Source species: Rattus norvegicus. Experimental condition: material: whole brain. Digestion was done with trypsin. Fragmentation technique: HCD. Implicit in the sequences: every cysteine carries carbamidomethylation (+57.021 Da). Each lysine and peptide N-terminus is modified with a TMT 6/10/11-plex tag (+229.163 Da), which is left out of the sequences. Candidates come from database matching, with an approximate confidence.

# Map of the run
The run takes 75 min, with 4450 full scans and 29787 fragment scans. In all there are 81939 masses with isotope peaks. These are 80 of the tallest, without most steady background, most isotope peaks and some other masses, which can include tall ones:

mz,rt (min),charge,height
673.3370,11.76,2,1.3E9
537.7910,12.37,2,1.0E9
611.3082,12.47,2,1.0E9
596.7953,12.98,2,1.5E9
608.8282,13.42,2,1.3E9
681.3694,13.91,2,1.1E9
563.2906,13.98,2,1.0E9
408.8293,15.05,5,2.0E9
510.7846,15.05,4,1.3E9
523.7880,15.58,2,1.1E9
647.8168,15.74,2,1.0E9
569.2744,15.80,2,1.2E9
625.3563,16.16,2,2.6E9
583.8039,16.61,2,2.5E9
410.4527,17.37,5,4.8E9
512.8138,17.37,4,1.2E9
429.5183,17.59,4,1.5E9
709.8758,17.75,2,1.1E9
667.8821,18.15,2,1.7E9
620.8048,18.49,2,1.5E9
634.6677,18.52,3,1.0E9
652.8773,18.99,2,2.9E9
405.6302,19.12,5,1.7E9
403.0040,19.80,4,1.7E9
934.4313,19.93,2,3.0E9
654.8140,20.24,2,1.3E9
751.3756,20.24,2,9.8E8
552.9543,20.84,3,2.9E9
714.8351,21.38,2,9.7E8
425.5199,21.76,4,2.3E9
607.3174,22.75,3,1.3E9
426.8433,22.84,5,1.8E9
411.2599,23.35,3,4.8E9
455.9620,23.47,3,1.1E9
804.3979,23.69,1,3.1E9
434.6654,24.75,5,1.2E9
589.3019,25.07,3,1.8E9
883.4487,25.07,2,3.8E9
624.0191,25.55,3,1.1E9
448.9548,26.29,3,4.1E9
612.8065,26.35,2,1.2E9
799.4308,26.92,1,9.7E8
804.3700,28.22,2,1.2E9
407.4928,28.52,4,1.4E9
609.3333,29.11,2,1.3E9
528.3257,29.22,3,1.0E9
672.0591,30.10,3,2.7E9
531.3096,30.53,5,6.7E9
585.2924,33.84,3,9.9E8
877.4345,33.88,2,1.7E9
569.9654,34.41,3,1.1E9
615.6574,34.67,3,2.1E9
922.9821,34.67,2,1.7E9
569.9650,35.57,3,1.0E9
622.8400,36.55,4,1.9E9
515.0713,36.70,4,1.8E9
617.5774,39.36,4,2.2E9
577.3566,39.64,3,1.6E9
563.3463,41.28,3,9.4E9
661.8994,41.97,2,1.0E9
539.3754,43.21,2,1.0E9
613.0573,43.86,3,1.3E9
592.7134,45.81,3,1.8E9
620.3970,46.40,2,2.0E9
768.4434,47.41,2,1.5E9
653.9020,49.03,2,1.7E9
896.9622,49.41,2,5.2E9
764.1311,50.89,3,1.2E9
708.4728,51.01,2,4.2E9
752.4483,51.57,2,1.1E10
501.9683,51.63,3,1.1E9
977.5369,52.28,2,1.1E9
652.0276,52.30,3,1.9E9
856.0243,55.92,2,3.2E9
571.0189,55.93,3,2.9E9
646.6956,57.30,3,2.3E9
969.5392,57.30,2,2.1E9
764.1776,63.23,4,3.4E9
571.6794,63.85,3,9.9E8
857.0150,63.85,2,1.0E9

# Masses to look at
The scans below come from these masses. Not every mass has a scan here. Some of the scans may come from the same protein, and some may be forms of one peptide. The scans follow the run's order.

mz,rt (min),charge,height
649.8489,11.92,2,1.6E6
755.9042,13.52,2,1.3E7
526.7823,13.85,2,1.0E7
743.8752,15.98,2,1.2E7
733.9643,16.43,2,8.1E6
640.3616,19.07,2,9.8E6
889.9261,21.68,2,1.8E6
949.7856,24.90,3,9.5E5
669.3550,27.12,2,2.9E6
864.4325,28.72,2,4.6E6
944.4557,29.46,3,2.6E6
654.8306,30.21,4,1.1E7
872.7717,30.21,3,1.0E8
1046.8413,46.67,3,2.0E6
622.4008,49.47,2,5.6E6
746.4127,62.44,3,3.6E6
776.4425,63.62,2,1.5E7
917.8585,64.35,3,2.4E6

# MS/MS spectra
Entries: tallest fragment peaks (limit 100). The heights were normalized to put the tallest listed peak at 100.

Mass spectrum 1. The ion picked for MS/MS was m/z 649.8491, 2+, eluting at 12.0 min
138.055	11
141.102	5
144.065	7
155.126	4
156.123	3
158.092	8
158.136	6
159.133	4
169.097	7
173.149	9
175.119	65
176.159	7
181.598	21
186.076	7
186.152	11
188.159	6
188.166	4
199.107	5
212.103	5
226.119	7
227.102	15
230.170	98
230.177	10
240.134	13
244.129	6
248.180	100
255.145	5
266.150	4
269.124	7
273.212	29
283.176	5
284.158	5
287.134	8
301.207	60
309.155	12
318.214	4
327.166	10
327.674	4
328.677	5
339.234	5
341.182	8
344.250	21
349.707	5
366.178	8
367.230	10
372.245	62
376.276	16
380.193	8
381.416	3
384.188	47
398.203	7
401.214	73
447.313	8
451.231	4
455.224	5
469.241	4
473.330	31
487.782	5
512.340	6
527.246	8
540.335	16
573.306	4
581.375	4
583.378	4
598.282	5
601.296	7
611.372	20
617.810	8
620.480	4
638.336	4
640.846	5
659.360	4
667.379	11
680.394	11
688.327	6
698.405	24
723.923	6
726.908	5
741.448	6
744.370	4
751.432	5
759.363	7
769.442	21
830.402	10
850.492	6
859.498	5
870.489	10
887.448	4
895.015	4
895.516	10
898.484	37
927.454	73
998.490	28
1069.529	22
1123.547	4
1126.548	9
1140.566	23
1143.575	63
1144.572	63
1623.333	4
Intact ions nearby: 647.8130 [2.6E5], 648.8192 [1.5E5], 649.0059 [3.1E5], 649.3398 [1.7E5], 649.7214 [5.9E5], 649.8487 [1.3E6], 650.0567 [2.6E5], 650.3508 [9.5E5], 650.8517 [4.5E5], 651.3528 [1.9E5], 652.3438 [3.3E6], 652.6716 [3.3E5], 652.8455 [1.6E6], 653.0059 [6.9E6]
Possible peptides: {"AAPAASAEPER": "99%"}
Protein: Neuralized-like protein 4 (Neurl4, D4A198)
Matched peaks:
internal AP-CO 141.102
y1-NH3 158.092
internal AP 169.097
y1 175.119
internal EP-CO 199.107
internal EP 227.102
cleaved tag 230.170
internal APA 240.134
a1 273.212
y2-NH3 287.134
b1 301.207
internal PAAS 327.166
a2 344.250
b2 372.245
y3-NH3 384.188
internal PAASA 398.203
y3 401.214
y9-H2O 2+ 455.224
a4 512.340
internal PAASAE 527.246
b4 540.335
a5 583.378
y5 601.296
b5 611.372
precursor-H2O 2+ 640.846
b6-H2O 680.394
y6 688.327
b6 698.405
a7 741.448
b7-H2O 751.432
y7 759.363
b7 769.442
y8 830.402
a8 870.489
b8 898.484
y9 927.454
y10 998.490

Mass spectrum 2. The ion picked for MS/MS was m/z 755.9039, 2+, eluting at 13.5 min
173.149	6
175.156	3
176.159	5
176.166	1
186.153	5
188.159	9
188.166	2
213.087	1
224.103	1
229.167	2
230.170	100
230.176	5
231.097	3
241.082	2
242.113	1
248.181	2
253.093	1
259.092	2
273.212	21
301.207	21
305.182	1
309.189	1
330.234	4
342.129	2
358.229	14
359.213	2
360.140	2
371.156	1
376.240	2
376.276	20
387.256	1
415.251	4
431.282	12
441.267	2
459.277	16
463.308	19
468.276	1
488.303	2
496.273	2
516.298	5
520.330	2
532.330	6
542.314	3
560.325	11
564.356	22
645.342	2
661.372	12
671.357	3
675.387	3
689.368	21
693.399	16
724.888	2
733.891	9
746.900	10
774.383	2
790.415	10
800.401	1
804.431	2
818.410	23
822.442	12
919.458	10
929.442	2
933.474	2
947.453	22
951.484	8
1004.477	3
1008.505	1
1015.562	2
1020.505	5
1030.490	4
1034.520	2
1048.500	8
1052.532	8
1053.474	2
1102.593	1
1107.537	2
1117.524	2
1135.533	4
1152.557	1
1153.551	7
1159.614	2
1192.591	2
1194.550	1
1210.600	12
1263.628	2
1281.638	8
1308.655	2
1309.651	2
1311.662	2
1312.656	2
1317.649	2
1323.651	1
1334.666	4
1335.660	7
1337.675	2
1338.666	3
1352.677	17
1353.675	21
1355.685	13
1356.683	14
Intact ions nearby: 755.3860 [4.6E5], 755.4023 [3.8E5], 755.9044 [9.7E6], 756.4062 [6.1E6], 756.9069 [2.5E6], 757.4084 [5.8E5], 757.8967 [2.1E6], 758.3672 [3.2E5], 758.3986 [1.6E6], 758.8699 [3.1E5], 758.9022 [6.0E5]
Possible peptides: {"AGTTEEETSK": "99%"}
Protein: Diacylglycerol kinase theta (Dgkq, D3ZEY4)
Matched peaks:
internal TE-H2O 213.087
cleaved tag 230.170
internal TE 231.097
internal EE-H2O 241.082
internal EE 259.092
a1 273.212
b1 301.207
a2 330.234
internal TEE-H2O 342.129
b2 358.229
internal TEE 360.140
y1 376.276
a3 431.282
b3-H2O 441.267
b3 459.277
y2 463.308
a4 532.330
b4-H2O 542.314
b4 560.325
y3 564.356
a5 661.372
b5-H2O 671.357
y4-H2O 675.387
b5 689.368
y4 693.399
precursor-H2O 2+ 746.900
a6 790.415
b6-H2O 800.401
y5-H2O 804.431
b6 818.410
y5 822.442
a7 919.458
b7-H2O 929.442
y6-H2O 933.474
b7 947.453
y6 951.484
a8 1020.505
b8-H2O 1030.490
y7-H2O 1034.520
b8 1048.500
y7 1052.532
a9 1107.537
b9-H2O 1117.524
b9 1135.533
y9-H2O 1192.591
y9 1210.600

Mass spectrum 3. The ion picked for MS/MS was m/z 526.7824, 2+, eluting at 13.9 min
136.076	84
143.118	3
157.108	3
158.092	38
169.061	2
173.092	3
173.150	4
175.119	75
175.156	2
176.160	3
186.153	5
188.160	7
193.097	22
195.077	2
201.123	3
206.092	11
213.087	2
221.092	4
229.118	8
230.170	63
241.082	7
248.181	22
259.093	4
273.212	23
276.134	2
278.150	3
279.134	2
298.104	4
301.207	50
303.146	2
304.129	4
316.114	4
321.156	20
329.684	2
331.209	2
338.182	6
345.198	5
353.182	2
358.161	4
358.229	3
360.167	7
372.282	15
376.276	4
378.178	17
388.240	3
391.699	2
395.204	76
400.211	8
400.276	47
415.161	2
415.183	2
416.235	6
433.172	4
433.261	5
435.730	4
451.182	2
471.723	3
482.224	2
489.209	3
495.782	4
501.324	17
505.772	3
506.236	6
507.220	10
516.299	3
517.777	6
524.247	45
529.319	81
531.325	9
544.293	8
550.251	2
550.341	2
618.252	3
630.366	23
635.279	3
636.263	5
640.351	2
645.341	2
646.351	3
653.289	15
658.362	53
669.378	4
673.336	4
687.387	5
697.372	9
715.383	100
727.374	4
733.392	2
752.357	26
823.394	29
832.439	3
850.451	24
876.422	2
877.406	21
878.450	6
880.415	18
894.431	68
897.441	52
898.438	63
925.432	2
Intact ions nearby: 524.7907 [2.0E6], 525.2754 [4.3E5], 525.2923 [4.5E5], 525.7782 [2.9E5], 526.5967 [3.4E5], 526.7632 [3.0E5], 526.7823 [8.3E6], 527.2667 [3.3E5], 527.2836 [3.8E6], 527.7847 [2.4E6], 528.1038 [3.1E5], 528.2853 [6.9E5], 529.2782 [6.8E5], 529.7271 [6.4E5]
Possible peptides: {"AVEEGYR": "99%"}
Protein: Ephrin type-A receptor 5 (Epha5, P54757)
Matched peaks:
imm Y 136.076
y1-H2O 157.108
y1-NH3 158.092
y1 175.119
internal GY-CO 193.097
internal VE-CO 201.123
internal GY 221.092
internal VE 229.118
cleaved tag 230.170
internal EE-H2O 241.082
internal EE 259.093
a1 273.212
internal EEG-H2O 298.104
b1 301.207
internal EEG 316.114
y2-NH3 321.156
y2 338.182
internal VEE 358.161
a2 372.282
y3-NH3 378.178
y3 395.204
b2 400.276
internal VEEG 415.183
a3 501.324
y4-H2O 506.236
y4-NH3 507.220
precursor-H2O 2+ 517.777
y4 524.247
b3 529.319
a4 630.366
y5-H2O 635.279
y5-NH3 636.263
b4-H2O 640.351
y5 653.289
b4 658.362
a5 687.387
b5-H2O 697.372
b5 715.383
y6 752.357
a6 850.451
b6 878.450

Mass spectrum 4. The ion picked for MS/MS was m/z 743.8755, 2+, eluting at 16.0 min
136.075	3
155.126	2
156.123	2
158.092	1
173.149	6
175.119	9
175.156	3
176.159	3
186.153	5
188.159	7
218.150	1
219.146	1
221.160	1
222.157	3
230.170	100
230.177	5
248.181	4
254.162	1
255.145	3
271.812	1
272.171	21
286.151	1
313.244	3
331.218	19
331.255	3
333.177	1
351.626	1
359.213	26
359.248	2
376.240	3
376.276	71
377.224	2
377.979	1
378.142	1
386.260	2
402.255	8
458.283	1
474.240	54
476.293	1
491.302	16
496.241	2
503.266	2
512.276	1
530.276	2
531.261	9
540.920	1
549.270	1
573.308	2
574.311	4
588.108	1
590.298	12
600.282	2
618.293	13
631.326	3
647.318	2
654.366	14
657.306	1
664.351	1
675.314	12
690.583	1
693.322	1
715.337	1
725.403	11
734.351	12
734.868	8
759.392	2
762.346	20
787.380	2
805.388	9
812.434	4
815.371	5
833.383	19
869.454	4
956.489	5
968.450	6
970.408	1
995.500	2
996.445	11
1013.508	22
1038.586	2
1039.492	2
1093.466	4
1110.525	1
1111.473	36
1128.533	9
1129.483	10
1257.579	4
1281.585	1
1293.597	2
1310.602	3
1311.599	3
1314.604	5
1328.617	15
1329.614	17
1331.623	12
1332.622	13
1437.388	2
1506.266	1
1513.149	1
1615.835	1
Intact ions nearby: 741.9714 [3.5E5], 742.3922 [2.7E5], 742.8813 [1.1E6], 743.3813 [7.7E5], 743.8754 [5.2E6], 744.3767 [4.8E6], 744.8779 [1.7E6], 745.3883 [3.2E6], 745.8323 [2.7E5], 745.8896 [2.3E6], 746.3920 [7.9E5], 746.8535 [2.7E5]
Possible peptides: {"EDGSGSAYDK": "99%"}
Protein: Ras-related GTP-binding protein (Rragc, A0ABK0LH83)
Matched peaks:
imm Y 136.075
cleaved tag 230.170
a1 331.218
b1 359.213
y1-NH3 359.248
y1 376.276
b2 474.240
y2 491.302
a3 503.266
b3 531.261
a4 590.298
b4-H2O 600.282
b4 618.293
a5 647.318
y3 654.366
b5-H2O 657.306
b5 675.314
y4 725.403
a6 734.351
precursor-H2O 2+ 734.868
b6 762.346
a7 805.388
y5 812.434
b7-H2O 815.371
b7 833.383
y6 869.454
y7 956.489
a8 968.450
y8-H2O 995.500
b8 996.445
y8 1013.508
b9-H2O 1093.466
y9-H2O 1110.525
b9 1111.473
y9 1128.533

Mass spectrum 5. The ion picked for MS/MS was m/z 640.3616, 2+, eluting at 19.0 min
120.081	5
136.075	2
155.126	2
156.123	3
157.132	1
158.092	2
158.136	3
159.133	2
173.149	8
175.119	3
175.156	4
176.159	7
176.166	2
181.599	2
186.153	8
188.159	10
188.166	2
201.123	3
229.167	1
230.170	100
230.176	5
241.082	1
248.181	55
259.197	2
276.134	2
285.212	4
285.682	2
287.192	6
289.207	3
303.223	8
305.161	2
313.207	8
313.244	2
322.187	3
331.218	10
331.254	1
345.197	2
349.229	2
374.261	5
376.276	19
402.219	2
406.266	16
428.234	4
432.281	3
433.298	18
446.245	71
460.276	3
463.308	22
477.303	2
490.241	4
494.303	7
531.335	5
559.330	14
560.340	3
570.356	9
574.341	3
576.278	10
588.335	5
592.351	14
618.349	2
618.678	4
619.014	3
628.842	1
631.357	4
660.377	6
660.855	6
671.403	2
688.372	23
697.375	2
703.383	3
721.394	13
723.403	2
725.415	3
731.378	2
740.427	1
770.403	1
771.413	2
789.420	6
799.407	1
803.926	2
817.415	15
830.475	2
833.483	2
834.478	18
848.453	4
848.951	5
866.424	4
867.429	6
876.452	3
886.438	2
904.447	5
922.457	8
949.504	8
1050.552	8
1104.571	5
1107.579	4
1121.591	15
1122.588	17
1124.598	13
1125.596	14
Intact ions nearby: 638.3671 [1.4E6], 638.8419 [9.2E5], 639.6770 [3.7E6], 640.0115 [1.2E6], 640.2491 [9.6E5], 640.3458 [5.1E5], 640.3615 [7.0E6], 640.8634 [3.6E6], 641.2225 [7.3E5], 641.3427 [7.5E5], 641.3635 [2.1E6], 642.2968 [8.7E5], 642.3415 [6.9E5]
Possible peptides: {"TDIEESK": "99%"}
Protein: Homer protein homolog 2 (Homer2, O88801)
Matched peaks:
cleaved tag 230.170
a1 303.223
b1 331.218
y1 376.276
b2-H2O 428.234
b2 446.245
y2 463.308
a3 531.335
b3 559.330
y3-H2O 574.341
y3 592.351
precursor-H2O 2+ 631.357
a4 660.377
b4 688.372
y4-H2O 703.383
y4 721.394
a5 789.420
b5-H2O 799.407
b5 817.415
y5 834.478
a6 876.452
b6-H2O 886.438
b6 904.447
y6 949.504

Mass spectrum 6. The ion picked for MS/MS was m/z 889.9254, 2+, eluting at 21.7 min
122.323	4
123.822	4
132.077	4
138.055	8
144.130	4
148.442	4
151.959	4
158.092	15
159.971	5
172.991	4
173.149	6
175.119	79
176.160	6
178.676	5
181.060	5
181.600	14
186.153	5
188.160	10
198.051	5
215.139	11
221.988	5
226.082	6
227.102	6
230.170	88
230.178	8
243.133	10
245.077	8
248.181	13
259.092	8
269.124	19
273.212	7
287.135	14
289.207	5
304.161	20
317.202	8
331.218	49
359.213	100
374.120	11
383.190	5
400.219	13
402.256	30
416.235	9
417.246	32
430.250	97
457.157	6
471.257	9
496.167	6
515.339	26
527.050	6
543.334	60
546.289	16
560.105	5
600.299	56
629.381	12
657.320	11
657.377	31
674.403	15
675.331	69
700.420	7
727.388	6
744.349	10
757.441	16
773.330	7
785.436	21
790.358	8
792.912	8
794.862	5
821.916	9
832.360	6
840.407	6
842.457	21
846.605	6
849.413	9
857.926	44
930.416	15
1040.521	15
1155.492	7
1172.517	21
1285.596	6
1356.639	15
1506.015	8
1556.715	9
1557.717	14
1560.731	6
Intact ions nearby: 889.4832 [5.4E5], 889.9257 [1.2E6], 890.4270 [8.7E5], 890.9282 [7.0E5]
Possible peptides: {"EAINQGM(+15.99)DEELER": "99%"}
Protein: Pyruvate dehydrogenase E1 component subunit beta, mitochondrial (Pdhb, P49432)
Matched peaks:
y1-NH3 158.092
y1 175.119
internal EL-CO 215.139
cleaved tag 230.170
internal EL 243.133
internal DE 245.077
internal EE 259.092
y2-NH3 287.135
y2 304.161
a1 331.218
b1 359.213
internal DEE 374.120
y3-NH3 400.219
a2 402.256
y3 417.246
b2 430.250
a3 515.339
b3 543.334
y4 546.289
a4 629.381
y5-H2O 657.320
b4 657.377
y5 675.331
a5 757.441
y6-NH3 773.330
b5 785.436
y6 790.358
b6 842.457
precursor-CH4SO 2+ 857.926
y8-CH4SO 930.416
b8-CH4SO 1040.521
y10-CH4SO 1172.517
y11-CH4SO 1285.596
y12-CH4SO 1356.639

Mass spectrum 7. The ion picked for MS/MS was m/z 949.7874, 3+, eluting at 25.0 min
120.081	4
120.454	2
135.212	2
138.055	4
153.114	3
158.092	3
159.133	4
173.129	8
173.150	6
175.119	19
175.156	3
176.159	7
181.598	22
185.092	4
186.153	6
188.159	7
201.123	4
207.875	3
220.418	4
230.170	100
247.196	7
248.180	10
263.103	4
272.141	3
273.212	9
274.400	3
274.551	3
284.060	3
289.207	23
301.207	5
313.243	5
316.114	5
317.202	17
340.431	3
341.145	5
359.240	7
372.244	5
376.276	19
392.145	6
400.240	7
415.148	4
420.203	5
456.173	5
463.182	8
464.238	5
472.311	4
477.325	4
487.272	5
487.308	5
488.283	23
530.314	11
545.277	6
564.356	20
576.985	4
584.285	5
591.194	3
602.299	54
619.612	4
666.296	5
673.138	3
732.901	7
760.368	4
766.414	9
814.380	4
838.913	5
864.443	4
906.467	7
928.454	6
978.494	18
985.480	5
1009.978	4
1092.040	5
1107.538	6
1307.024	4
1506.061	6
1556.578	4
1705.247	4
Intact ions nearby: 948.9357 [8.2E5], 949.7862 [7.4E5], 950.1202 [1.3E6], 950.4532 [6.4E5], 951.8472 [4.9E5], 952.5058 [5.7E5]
Possible peptides: {"SM(+15.99)SDPDQDFDKEPDSDSTK": "99%"}
Protein: Serine/threonine-protein kinase MRCK beta (Cdc42bpb, Q7TT49)
Matched peaks:
imm F 120.081
cleaved tag 230.170
a1 289.207
b1 317.202
internal PDQ 341.145
y1 376.276
b2-CH4SO 400.240
internal SDPD 415.148
internal DPDQ 456.173
b2 464.238
y2 477.325
b3-CH4SO 487.272
y3 564.356
b4-CH4SO 602.299
b4 666.296
y9 2+ 732.901
y5 766.414
b6-CH4SO 814.380
precursor-CH4SO 3+ 928.454
y7 978.494
y8 1107.538

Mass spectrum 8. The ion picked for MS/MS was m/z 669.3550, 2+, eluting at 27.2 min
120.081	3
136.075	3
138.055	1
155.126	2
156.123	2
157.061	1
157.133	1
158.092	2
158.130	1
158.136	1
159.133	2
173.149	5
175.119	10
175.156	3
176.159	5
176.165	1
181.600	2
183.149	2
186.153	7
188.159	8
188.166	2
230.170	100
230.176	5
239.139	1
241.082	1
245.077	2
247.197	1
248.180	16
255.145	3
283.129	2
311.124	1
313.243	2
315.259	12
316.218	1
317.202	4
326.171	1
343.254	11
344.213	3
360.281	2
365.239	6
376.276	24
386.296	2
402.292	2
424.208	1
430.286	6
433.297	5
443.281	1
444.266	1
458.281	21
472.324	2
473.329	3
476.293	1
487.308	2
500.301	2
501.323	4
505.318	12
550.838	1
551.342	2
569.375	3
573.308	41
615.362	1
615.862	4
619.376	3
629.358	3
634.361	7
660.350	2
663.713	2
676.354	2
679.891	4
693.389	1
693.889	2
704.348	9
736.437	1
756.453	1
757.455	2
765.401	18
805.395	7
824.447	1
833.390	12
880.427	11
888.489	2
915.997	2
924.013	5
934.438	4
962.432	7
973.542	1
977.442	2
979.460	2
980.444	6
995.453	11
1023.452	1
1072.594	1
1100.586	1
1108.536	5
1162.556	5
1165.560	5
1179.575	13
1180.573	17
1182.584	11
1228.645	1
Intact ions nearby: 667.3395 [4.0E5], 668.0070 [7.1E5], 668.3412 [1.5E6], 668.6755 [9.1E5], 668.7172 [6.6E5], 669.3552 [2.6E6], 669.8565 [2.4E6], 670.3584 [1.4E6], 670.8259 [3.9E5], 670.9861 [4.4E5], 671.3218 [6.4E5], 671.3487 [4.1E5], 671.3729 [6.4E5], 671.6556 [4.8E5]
Possible peptides: {"IDDMEEK": "85%", "LDDMEEK": "10%"}
Leucine and isoleucine cannot be told apart here.
Protein: Sarcolemmal membrane-associated protein (Slmap, P0C219)
Matched peaks for the leading candidate:
cleaved tag 230.170
a1 315.259
b1 343.254
y1 376.276
a2 430.286
b2 458.281
y2-H2O 487.308
y2 505.318
b3 573.308
y3 634.361
precursor-H2O 2+ 660.350
a4 676.354
b4 704.348
y4 765.401
a5 805.395
b5 833.390
y5 880.427
a6 934.438
b6 962.432
y6-H2O 977.442
y6 995.453

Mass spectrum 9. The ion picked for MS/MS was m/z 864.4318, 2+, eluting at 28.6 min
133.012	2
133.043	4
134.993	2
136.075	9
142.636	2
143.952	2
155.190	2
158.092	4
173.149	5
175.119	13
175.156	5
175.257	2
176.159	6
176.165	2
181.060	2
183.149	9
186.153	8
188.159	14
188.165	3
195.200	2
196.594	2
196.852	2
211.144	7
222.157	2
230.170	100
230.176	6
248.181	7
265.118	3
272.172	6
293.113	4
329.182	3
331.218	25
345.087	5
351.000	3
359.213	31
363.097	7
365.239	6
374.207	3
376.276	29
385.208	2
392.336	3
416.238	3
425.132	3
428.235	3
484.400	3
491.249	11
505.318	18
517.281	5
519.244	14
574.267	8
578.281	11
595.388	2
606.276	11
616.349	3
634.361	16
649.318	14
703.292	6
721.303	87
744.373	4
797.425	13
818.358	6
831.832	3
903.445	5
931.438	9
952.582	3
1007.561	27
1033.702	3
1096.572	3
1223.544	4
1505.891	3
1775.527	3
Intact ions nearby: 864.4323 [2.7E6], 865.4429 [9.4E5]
Possible peptides: {"ECSDPLYEEK": "99%"}
Protein: Thrombospondin type-1 domain-containing protein 7A (Thsd7a, F1MA97)
Matched peaks:
imm C(cam) 133.043
imm Y 136.075
internal PL-CO 183.149
internal PL 211.144
cleaved tag 230.170
internal YE-CO 265.118
internal YE 293.113
a1 331.218
internal CSD-H2O 345.087
b1 359.213
internal CSD 363.097
internal PLY 374.207
y1 376.276
a2 491.249
y2 505.318
b2 519.244
a3 578.281
b3 606.276
y3-H2O 616.349
y3 634.361
b4-H2O 703.292
b4 721.303
y4 797.425
b5 818.358
a6 903.445
b6 931.438
y6 1007.561
b8 1223.544

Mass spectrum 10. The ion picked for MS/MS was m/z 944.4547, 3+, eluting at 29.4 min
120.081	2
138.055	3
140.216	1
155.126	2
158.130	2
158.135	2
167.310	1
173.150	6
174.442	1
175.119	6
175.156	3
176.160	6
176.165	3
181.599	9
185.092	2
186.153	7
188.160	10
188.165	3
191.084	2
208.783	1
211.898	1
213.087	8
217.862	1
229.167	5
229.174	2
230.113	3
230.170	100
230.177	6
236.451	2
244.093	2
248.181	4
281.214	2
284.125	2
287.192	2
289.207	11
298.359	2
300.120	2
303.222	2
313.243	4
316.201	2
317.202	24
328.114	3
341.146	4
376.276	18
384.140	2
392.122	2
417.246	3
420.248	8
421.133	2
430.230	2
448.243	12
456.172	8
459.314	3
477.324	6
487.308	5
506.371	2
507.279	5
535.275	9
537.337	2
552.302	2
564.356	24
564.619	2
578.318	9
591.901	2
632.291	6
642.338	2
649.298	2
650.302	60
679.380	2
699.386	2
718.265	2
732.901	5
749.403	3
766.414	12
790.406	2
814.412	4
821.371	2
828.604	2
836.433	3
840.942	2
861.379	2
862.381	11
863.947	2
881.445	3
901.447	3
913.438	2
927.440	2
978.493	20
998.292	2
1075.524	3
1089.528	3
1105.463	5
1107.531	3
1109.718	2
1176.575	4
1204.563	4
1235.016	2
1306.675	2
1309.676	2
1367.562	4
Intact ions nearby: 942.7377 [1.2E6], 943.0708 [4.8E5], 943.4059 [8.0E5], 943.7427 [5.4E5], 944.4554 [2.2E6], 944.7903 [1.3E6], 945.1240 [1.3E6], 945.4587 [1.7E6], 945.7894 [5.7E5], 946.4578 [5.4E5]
Compared with scan 7, the neutral mass is about 16.00 Da lighter. The peaks in common include that scan's b1, y1, y2, y3, y5, y7, y8 and y9 2+. Shifted by that mass: that scan's b2 to 448.243, b4 to 650.302.
Possible peptides: {"SMSDPDQDFDKEPDSDSTK": "99%"}
Protein: Serine/threonine-protein kinase MRCK beta (Cdc42bpb, Q7TT49)
Matched peaks:
imm F 120.081
internal DP-CO 185.092
internal DP 213.087
cleaved tag 230.170
internal DQ 244.093
a1 289.207
internal SDP 300.120
b1 317.202
internal DPD 328.114
internal PDQ 341.146
y1 376.276
a2 420.248
b2-H2O 430.230
b2 448.243
internal DPDQ 456.172
y2-H2O 459.314
y2 477.324
internal KE 487.308
a3 507.279
b3 535.275
y3 564.356
b4-H2O 632.291
b4 650.302
y4 679.380
internal DKEP 699.386
internal PDQDFD 718.265
y9 2+ 732.901
internal FDKE 749.403
y5 766.414
b6 862.381
y11 2+ 863.947
y6 881.445
b12 2+ 927.440
y7 978.493
y8-H2O 1089.528
b8 1105.463
y8 1107.531
b10 1367.562

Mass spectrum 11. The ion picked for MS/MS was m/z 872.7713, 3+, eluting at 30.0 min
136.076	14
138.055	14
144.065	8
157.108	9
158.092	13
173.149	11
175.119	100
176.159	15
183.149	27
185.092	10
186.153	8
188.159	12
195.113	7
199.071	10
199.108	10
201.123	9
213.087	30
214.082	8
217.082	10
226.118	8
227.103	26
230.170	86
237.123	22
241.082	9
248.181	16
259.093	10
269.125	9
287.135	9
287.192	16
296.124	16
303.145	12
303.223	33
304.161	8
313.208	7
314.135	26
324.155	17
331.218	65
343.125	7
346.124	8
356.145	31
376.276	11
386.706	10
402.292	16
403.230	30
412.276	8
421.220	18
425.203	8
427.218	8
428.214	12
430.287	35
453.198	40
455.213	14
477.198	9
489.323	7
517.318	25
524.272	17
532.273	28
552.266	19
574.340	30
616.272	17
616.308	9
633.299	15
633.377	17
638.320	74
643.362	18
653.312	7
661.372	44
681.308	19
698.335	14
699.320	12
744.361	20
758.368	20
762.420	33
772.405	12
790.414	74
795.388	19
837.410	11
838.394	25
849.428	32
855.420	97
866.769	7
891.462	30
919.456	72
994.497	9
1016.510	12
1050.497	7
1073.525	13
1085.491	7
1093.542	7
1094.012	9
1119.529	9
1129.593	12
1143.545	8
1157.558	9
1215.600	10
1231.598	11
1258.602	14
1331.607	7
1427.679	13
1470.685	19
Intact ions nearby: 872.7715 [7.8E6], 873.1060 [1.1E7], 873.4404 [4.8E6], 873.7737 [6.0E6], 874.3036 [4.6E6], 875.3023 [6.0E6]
Possible peptides: {"TVSGSEEPLPDTYRPPEEVER": "99%"}
Protein: Opalin (Opalin, A0ABK0LHC2)
Matched peaks:
imm Y 136.076
y1-H2O 157.108
y1-NH3 158.092
y1 175.119
internal PD-CO 185.092
internal PP 195.113
internal SE-H2O 199.071
internal EP-CO 199.108
internal PD 213.087
internal SE 217.082
internal EP 227.103
cleaved tag 230.170
internal EE-H2O 241.082
internal EE 259.093
y2-NH3 287.135
internal PDT-H2O 296.124
a1 303.223
y2 304.161
internal PDT 314.135
internal PPE 324.155
b1 331.218
internal SEE 346.124
internal EEP 356.145
a2 402.292
y3 403.230
b2-H2O 412.276
internal TYR 421.220
internal LPDT 427.218
y7 2+ 428.214
b2 430.287
internal PPEE 453.198
internal PEEV 455.213
internal PDTY 477.198
a3 489.323
b3 517.318
internal PLPDT 524.272
y4 532.273
internal PPEEV 552.266
b4 574.340
internal PDTYR 633.299
a5 633.377
y10 2+ 638.320
b5-H2O 643.362
b5 661.372
internal PPEEVE 681.308
y12 2+ 744.361
y6 758.368
a6 762.420
b6-H2O 772.405
b6 790.414
y7-H2O 837.410
y7-NH3 838.394
y14 2+ 849.428
y7 855.420
precursor-H2O 3+ 866.769
a7 891.462
b7 919.456
y8-NH3 994.497
b8 1016.510
y18 2+ 1050.497
y19-NH3 2+ 1085.491
y19 2+ 1094.012
b9 1129.593
y20 2+ 1143.545
y9-NH3 1157.558
y10-NH3 1258.602
y12-NH3 1470.685

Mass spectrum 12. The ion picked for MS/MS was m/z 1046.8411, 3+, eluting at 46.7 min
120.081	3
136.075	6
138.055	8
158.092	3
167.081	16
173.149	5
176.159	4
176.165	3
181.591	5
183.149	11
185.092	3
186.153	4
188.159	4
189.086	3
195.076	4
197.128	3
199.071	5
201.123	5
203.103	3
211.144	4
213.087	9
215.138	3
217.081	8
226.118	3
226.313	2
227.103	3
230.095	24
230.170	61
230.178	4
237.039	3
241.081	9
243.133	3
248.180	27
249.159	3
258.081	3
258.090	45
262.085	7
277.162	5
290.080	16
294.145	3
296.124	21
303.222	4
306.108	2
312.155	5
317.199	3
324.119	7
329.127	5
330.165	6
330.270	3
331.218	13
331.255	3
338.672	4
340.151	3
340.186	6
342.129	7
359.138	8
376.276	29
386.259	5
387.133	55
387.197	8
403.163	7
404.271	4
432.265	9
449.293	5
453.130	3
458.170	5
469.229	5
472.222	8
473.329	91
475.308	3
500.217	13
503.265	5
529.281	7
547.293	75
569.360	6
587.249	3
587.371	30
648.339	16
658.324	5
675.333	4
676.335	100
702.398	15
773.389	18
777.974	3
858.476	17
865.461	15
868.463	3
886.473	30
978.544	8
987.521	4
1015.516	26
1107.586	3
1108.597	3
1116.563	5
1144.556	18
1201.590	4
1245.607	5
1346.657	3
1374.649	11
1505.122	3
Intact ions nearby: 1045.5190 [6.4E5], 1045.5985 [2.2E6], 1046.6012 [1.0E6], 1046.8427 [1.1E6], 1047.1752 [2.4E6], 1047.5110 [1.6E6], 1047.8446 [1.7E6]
Possible peptides: {"TTDEPIEETEAPCEISELYDNPK": "99%"}
Protein: Opalin (Opalin, A0ABK0LHC2)
Matched peaks:
imm Y 136.075
internal PI-CO 183.149
internal TD-CO 189.086
internal TD-H2O 199.071
internal IS 201.123
internal PI 211.144
internal IE-CO 215.138
internal TD 217.081
internal EP 227.103
internal PC-CO 230.095
cleaved tag 230.170
internal IE 243.133
internal PC 258.090
internal CE-CO 262.085
internal CE 290.080
a1 303.222
internal EIS-H2O 312.155
internal DEP-H2O 324.119
internal APC 329.127
internal EIS 330.165
b1 331.218
internal EPI 340.186
internal DEP 342.129
y1 376.276
internal PCE 387.133
internal CEI 403.163
a2 404.271
b2 432.265
internal EAPC 458.170
internal EPIE 469.229
y2 473.329
internal PCEI 500.217
b3-H2O 529.281
b3 547.293
y3-H2O 569.360
internal PCEIS 587.249
y3 587.371
a4 648.339
b4-H2O 658.324
b4 676.335
y4 702.398
b5 773.389
a6 858.476
y5 865.461
b6-H2O 868.463
b6 886.473
y6 978.544
a7 987.521
b7 1015.516
y7 1107.586
y7 13C 1108.597
a8 1116.563
b8 1144.556
b9 1245.607
a10 1346.657
b10 1374.649

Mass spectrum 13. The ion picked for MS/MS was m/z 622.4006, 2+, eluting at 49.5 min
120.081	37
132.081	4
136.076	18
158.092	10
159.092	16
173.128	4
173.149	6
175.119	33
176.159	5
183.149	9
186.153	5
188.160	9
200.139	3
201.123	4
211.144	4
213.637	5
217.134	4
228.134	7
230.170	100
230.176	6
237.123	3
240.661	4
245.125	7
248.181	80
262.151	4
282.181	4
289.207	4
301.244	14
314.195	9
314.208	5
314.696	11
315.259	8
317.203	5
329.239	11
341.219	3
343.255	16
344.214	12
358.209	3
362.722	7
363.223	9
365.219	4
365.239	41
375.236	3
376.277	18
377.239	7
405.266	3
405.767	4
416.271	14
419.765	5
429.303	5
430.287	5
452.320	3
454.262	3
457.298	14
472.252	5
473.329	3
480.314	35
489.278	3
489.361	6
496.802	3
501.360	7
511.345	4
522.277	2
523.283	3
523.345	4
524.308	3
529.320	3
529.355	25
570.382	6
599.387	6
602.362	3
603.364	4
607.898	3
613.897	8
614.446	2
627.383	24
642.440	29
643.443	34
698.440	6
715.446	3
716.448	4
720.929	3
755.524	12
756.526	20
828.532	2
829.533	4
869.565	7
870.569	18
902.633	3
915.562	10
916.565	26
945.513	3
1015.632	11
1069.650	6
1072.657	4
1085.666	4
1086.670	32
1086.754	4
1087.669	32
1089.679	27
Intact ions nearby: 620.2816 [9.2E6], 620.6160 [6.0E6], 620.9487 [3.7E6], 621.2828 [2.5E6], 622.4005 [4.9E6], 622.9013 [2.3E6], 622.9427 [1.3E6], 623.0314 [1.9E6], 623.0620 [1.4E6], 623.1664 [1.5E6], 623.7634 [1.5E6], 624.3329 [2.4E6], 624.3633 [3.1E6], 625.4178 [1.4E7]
Possible peptides: {"VSLLLNLSR": "99%"}
Protein: Protein TANC2 (Tanc2, F1LTE0)
Matched peaks:
y1-NH3 158.092
y1 175.119
cleaved tag 230.170
y2-NH3 245.125
y2 262.151
a1 301.244
internal SLL 314.208
b1 329.239
internal LLN 341.219
y3-NH3 358.209
y3 375.236
y7-H2O 2+ 405.767
b2 416.271
y4-NH3 472.252
y4 489.278
a3 501.360
b3-H2O 511.345
b3 529.355
y5 602.362
a4 614.446
b4 642.440
y6 715.446
b5 755.524
y7 828.532
b6 869.565
y8 915.562

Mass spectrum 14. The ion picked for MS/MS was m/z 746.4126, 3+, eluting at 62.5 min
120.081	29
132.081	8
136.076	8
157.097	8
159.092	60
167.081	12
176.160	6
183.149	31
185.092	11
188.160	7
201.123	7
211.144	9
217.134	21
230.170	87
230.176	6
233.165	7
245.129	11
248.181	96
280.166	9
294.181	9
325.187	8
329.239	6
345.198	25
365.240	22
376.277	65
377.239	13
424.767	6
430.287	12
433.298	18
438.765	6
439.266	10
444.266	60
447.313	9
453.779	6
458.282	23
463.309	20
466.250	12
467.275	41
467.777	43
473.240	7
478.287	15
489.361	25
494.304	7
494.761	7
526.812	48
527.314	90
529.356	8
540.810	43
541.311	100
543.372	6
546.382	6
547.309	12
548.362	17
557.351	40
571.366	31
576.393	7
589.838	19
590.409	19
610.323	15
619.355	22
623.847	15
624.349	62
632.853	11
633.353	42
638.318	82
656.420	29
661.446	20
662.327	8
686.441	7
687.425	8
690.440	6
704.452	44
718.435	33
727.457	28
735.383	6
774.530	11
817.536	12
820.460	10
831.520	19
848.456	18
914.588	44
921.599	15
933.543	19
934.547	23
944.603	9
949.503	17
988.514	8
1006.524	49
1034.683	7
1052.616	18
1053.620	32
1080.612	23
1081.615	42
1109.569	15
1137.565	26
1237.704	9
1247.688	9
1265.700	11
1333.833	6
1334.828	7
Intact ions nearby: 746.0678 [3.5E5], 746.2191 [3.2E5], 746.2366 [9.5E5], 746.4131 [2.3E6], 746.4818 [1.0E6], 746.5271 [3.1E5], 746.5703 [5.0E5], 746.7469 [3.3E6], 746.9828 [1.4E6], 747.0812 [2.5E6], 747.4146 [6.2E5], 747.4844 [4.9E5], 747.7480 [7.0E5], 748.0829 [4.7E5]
Possible peptides: {"FTCPLTGMWPINTLK": "99%"}
Protein: Beta-2-glycoprotein 1 (Apoh, A6HK92)
Matched peaks:
imm F 120.081
imm W 159.092
cleaved tag 230.170
internal PIN 325.187
y1 376.277
b1 377.239
b2 478.287
y2 489.361
y3 590.409
a3 610.323
b3 638.318
y4-H2O 686.441
y4-NH3 687.425
y4 704.452
y5 817.536
a5 820.460
b5 848.456
y6 914.588
b6 949.503
b7-H2O 988.514
b7 1006.524
a8 1109.569
b8 1137.565

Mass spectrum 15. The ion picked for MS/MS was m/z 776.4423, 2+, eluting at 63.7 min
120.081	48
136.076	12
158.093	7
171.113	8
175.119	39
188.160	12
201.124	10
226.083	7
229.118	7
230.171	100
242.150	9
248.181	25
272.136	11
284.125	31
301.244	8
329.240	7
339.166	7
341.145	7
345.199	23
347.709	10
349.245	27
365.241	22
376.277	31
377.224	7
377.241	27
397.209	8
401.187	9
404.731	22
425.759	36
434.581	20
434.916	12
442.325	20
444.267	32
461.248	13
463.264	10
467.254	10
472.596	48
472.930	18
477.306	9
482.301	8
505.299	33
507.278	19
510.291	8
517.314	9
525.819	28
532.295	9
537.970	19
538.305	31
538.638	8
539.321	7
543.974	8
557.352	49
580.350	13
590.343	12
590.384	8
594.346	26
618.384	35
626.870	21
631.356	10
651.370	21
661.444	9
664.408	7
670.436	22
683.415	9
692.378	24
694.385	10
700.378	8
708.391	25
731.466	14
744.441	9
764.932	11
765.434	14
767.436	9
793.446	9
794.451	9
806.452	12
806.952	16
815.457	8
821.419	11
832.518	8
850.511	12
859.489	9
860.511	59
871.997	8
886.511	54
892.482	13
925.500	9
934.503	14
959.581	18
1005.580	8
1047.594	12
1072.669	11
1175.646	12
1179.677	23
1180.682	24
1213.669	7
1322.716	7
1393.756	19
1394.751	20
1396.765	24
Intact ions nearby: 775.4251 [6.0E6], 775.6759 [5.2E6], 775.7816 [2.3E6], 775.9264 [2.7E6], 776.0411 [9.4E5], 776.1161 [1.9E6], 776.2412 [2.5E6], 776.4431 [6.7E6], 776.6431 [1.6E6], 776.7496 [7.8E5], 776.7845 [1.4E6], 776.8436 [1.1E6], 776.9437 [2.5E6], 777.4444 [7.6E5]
Possible peptides: {"FQLIEVLMSSR": "99%"}
Protein: Diacylglycerol kinase theta (Dgkq, D3ZEY4)
Matched peaks:
imm F 120.081
y1-NH3 158.093
y1 175.119
cleaved tag 230.171
a1 349.245
b1 377.241
a2 477.306
b2 505.299
a3 590.384
b3 618.384
y6 692.378
b4 731.466
precursor-H2O 2+ 767.436
y7 821.419
a5 832.518
b5 860.511
y8 934.503
b6 959.581
y9 1047.594
b7 1072.669
y10 1175.646

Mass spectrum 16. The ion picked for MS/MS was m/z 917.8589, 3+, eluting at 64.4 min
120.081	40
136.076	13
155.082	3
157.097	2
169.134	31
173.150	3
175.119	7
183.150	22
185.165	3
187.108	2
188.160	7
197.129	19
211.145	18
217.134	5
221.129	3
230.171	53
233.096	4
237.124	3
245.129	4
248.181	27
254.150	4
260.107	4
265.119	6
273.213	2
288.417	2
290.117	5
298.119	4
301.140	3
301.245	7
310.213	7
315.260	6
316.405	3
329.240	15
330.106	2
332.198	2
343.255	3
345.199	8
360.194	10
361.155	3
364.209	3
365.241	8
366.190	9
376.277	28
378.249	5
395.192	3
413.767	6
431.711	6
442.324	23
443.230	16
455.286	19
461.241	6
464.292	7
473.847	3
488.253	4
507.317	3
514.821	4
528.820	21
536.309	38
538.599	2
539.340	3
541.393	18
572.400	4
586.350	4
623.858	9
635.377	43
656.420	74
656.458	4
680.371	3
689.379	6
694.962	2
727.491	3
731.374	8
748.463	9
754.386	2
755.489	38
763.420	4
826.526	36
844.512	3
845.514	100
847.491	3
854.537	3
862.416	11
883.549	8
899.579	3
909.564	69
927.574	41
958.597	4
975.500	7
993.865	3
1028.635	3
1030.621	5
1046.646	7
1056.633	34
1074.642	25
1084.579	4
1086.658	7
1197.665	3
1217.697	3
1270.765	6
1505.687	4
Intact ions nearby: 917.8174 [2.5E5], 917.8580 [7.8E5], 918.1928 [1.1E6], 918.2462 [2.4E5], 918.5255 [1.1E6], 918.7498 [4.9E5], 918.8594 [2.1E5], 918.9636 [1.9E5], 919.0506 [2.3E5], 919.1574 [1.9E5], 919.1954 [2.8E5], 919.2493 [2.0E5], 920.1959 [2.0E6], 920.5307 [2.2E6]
Possible peptides: {"VLVDVATFPVYTMGAIPIVCK": "99%"}
Protein: Endonuclease domain containing 1 (Endod1, D3ZIP8)
Matched peaks:
imm F 120.081
imm Y 136.076
internal PV-CO 169.134
internal IP-CO 183.150
internal PV 197.129
internal IP 211.145
internal FP-CO 217.134
cleaved tag 230.171
internal TM 233.096
internal YT-CO 237.124
internal FP 245.129
internal VC 260.107
internal YT 265.119
internal TMG 290.117
a1 301.245
internal PIV 310.213
b1 329.240
internal PVY 360.194
internal TMGA 361.155
y1 376.277
b2 442.324
internal PVYT 461.241
y2 536.309
b3 541.393
y3 635.377
b4 656.420
a5 727.491
y4 748.463
b5 755.489
b6 826.526
y5 845.514
a7 899.579
b7-H2O 909.564
b7 927.574
y6 958.597
a8 1046.646
b8-H2O 1056.633
b8 1074.642
y8 1086.658
y9 1217.697
b10 1270.765

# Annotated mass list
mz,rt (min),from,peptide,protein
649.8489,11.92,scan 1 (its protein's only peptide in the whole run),AAPAASAEPER,Neurl4 (rests on one peptide)
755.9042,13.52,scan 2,AGTTEEETSK,Dgkq
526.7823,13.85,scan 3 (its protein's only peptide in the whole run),AVEEGYR,Epha5 (rests on one peptide)
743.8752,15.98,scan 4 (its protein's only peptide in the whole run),EDGSGSAYDK,Rragc (rests on one peptide)
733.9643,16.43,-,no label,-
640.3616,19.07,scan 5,TDIEESK,Homer2
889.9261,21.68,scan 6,EAINQGM(+15.99)DEELER,Pdhb
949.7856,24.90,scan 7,SM(+15.99)SDPDQDFDKEPDSDSTK,Cdc42bpb
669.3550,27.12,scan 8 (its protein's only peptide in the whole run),IDDMEEK,Slmap (rests on one peptide)
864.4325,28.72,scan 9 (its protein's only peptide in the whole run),ECSDPLYEEK,Thsd7a (rests on one peptide)
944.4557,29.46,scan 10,SMSDPDQDFDKEPDSDSTK,Cdc42bpb
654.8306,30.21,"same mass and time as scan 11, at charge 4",TVSGSEEPLPDTYRPPEEVER,Opalin
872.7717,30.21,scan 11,TVSGSEEPLPDTYRPPEEVER,Opalin
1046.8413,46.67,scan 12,TTDEPIEETEAPCEISELYDNPK,Opalin
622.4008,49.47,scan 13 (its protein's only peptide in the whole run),VSLLLNLSR,Tanc2 (rests on one peptide)
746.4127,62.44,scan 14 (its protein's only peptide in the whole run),FTCPLTGMWPINTLK,Apoh (rests on one peptide)
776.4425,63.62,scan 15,FQLIEVLMSSR,Dgkq
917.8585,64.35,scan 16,VLVDVATFPVYTMGAIPIVCK,Endod1

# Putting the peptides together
- Scans 2 and 15: 2 peptides of Diacylglycerol kinase theta (Dgkq, D3ZEY4). These scans cover residues 361-370 and 439-449 of its 937 residues.
- Scans 11 and 12: 2 peptides of Opalin (Opalin, A0ABK0LHC2). These scans cover residues 107-129 and 156-176 of its 190 residues.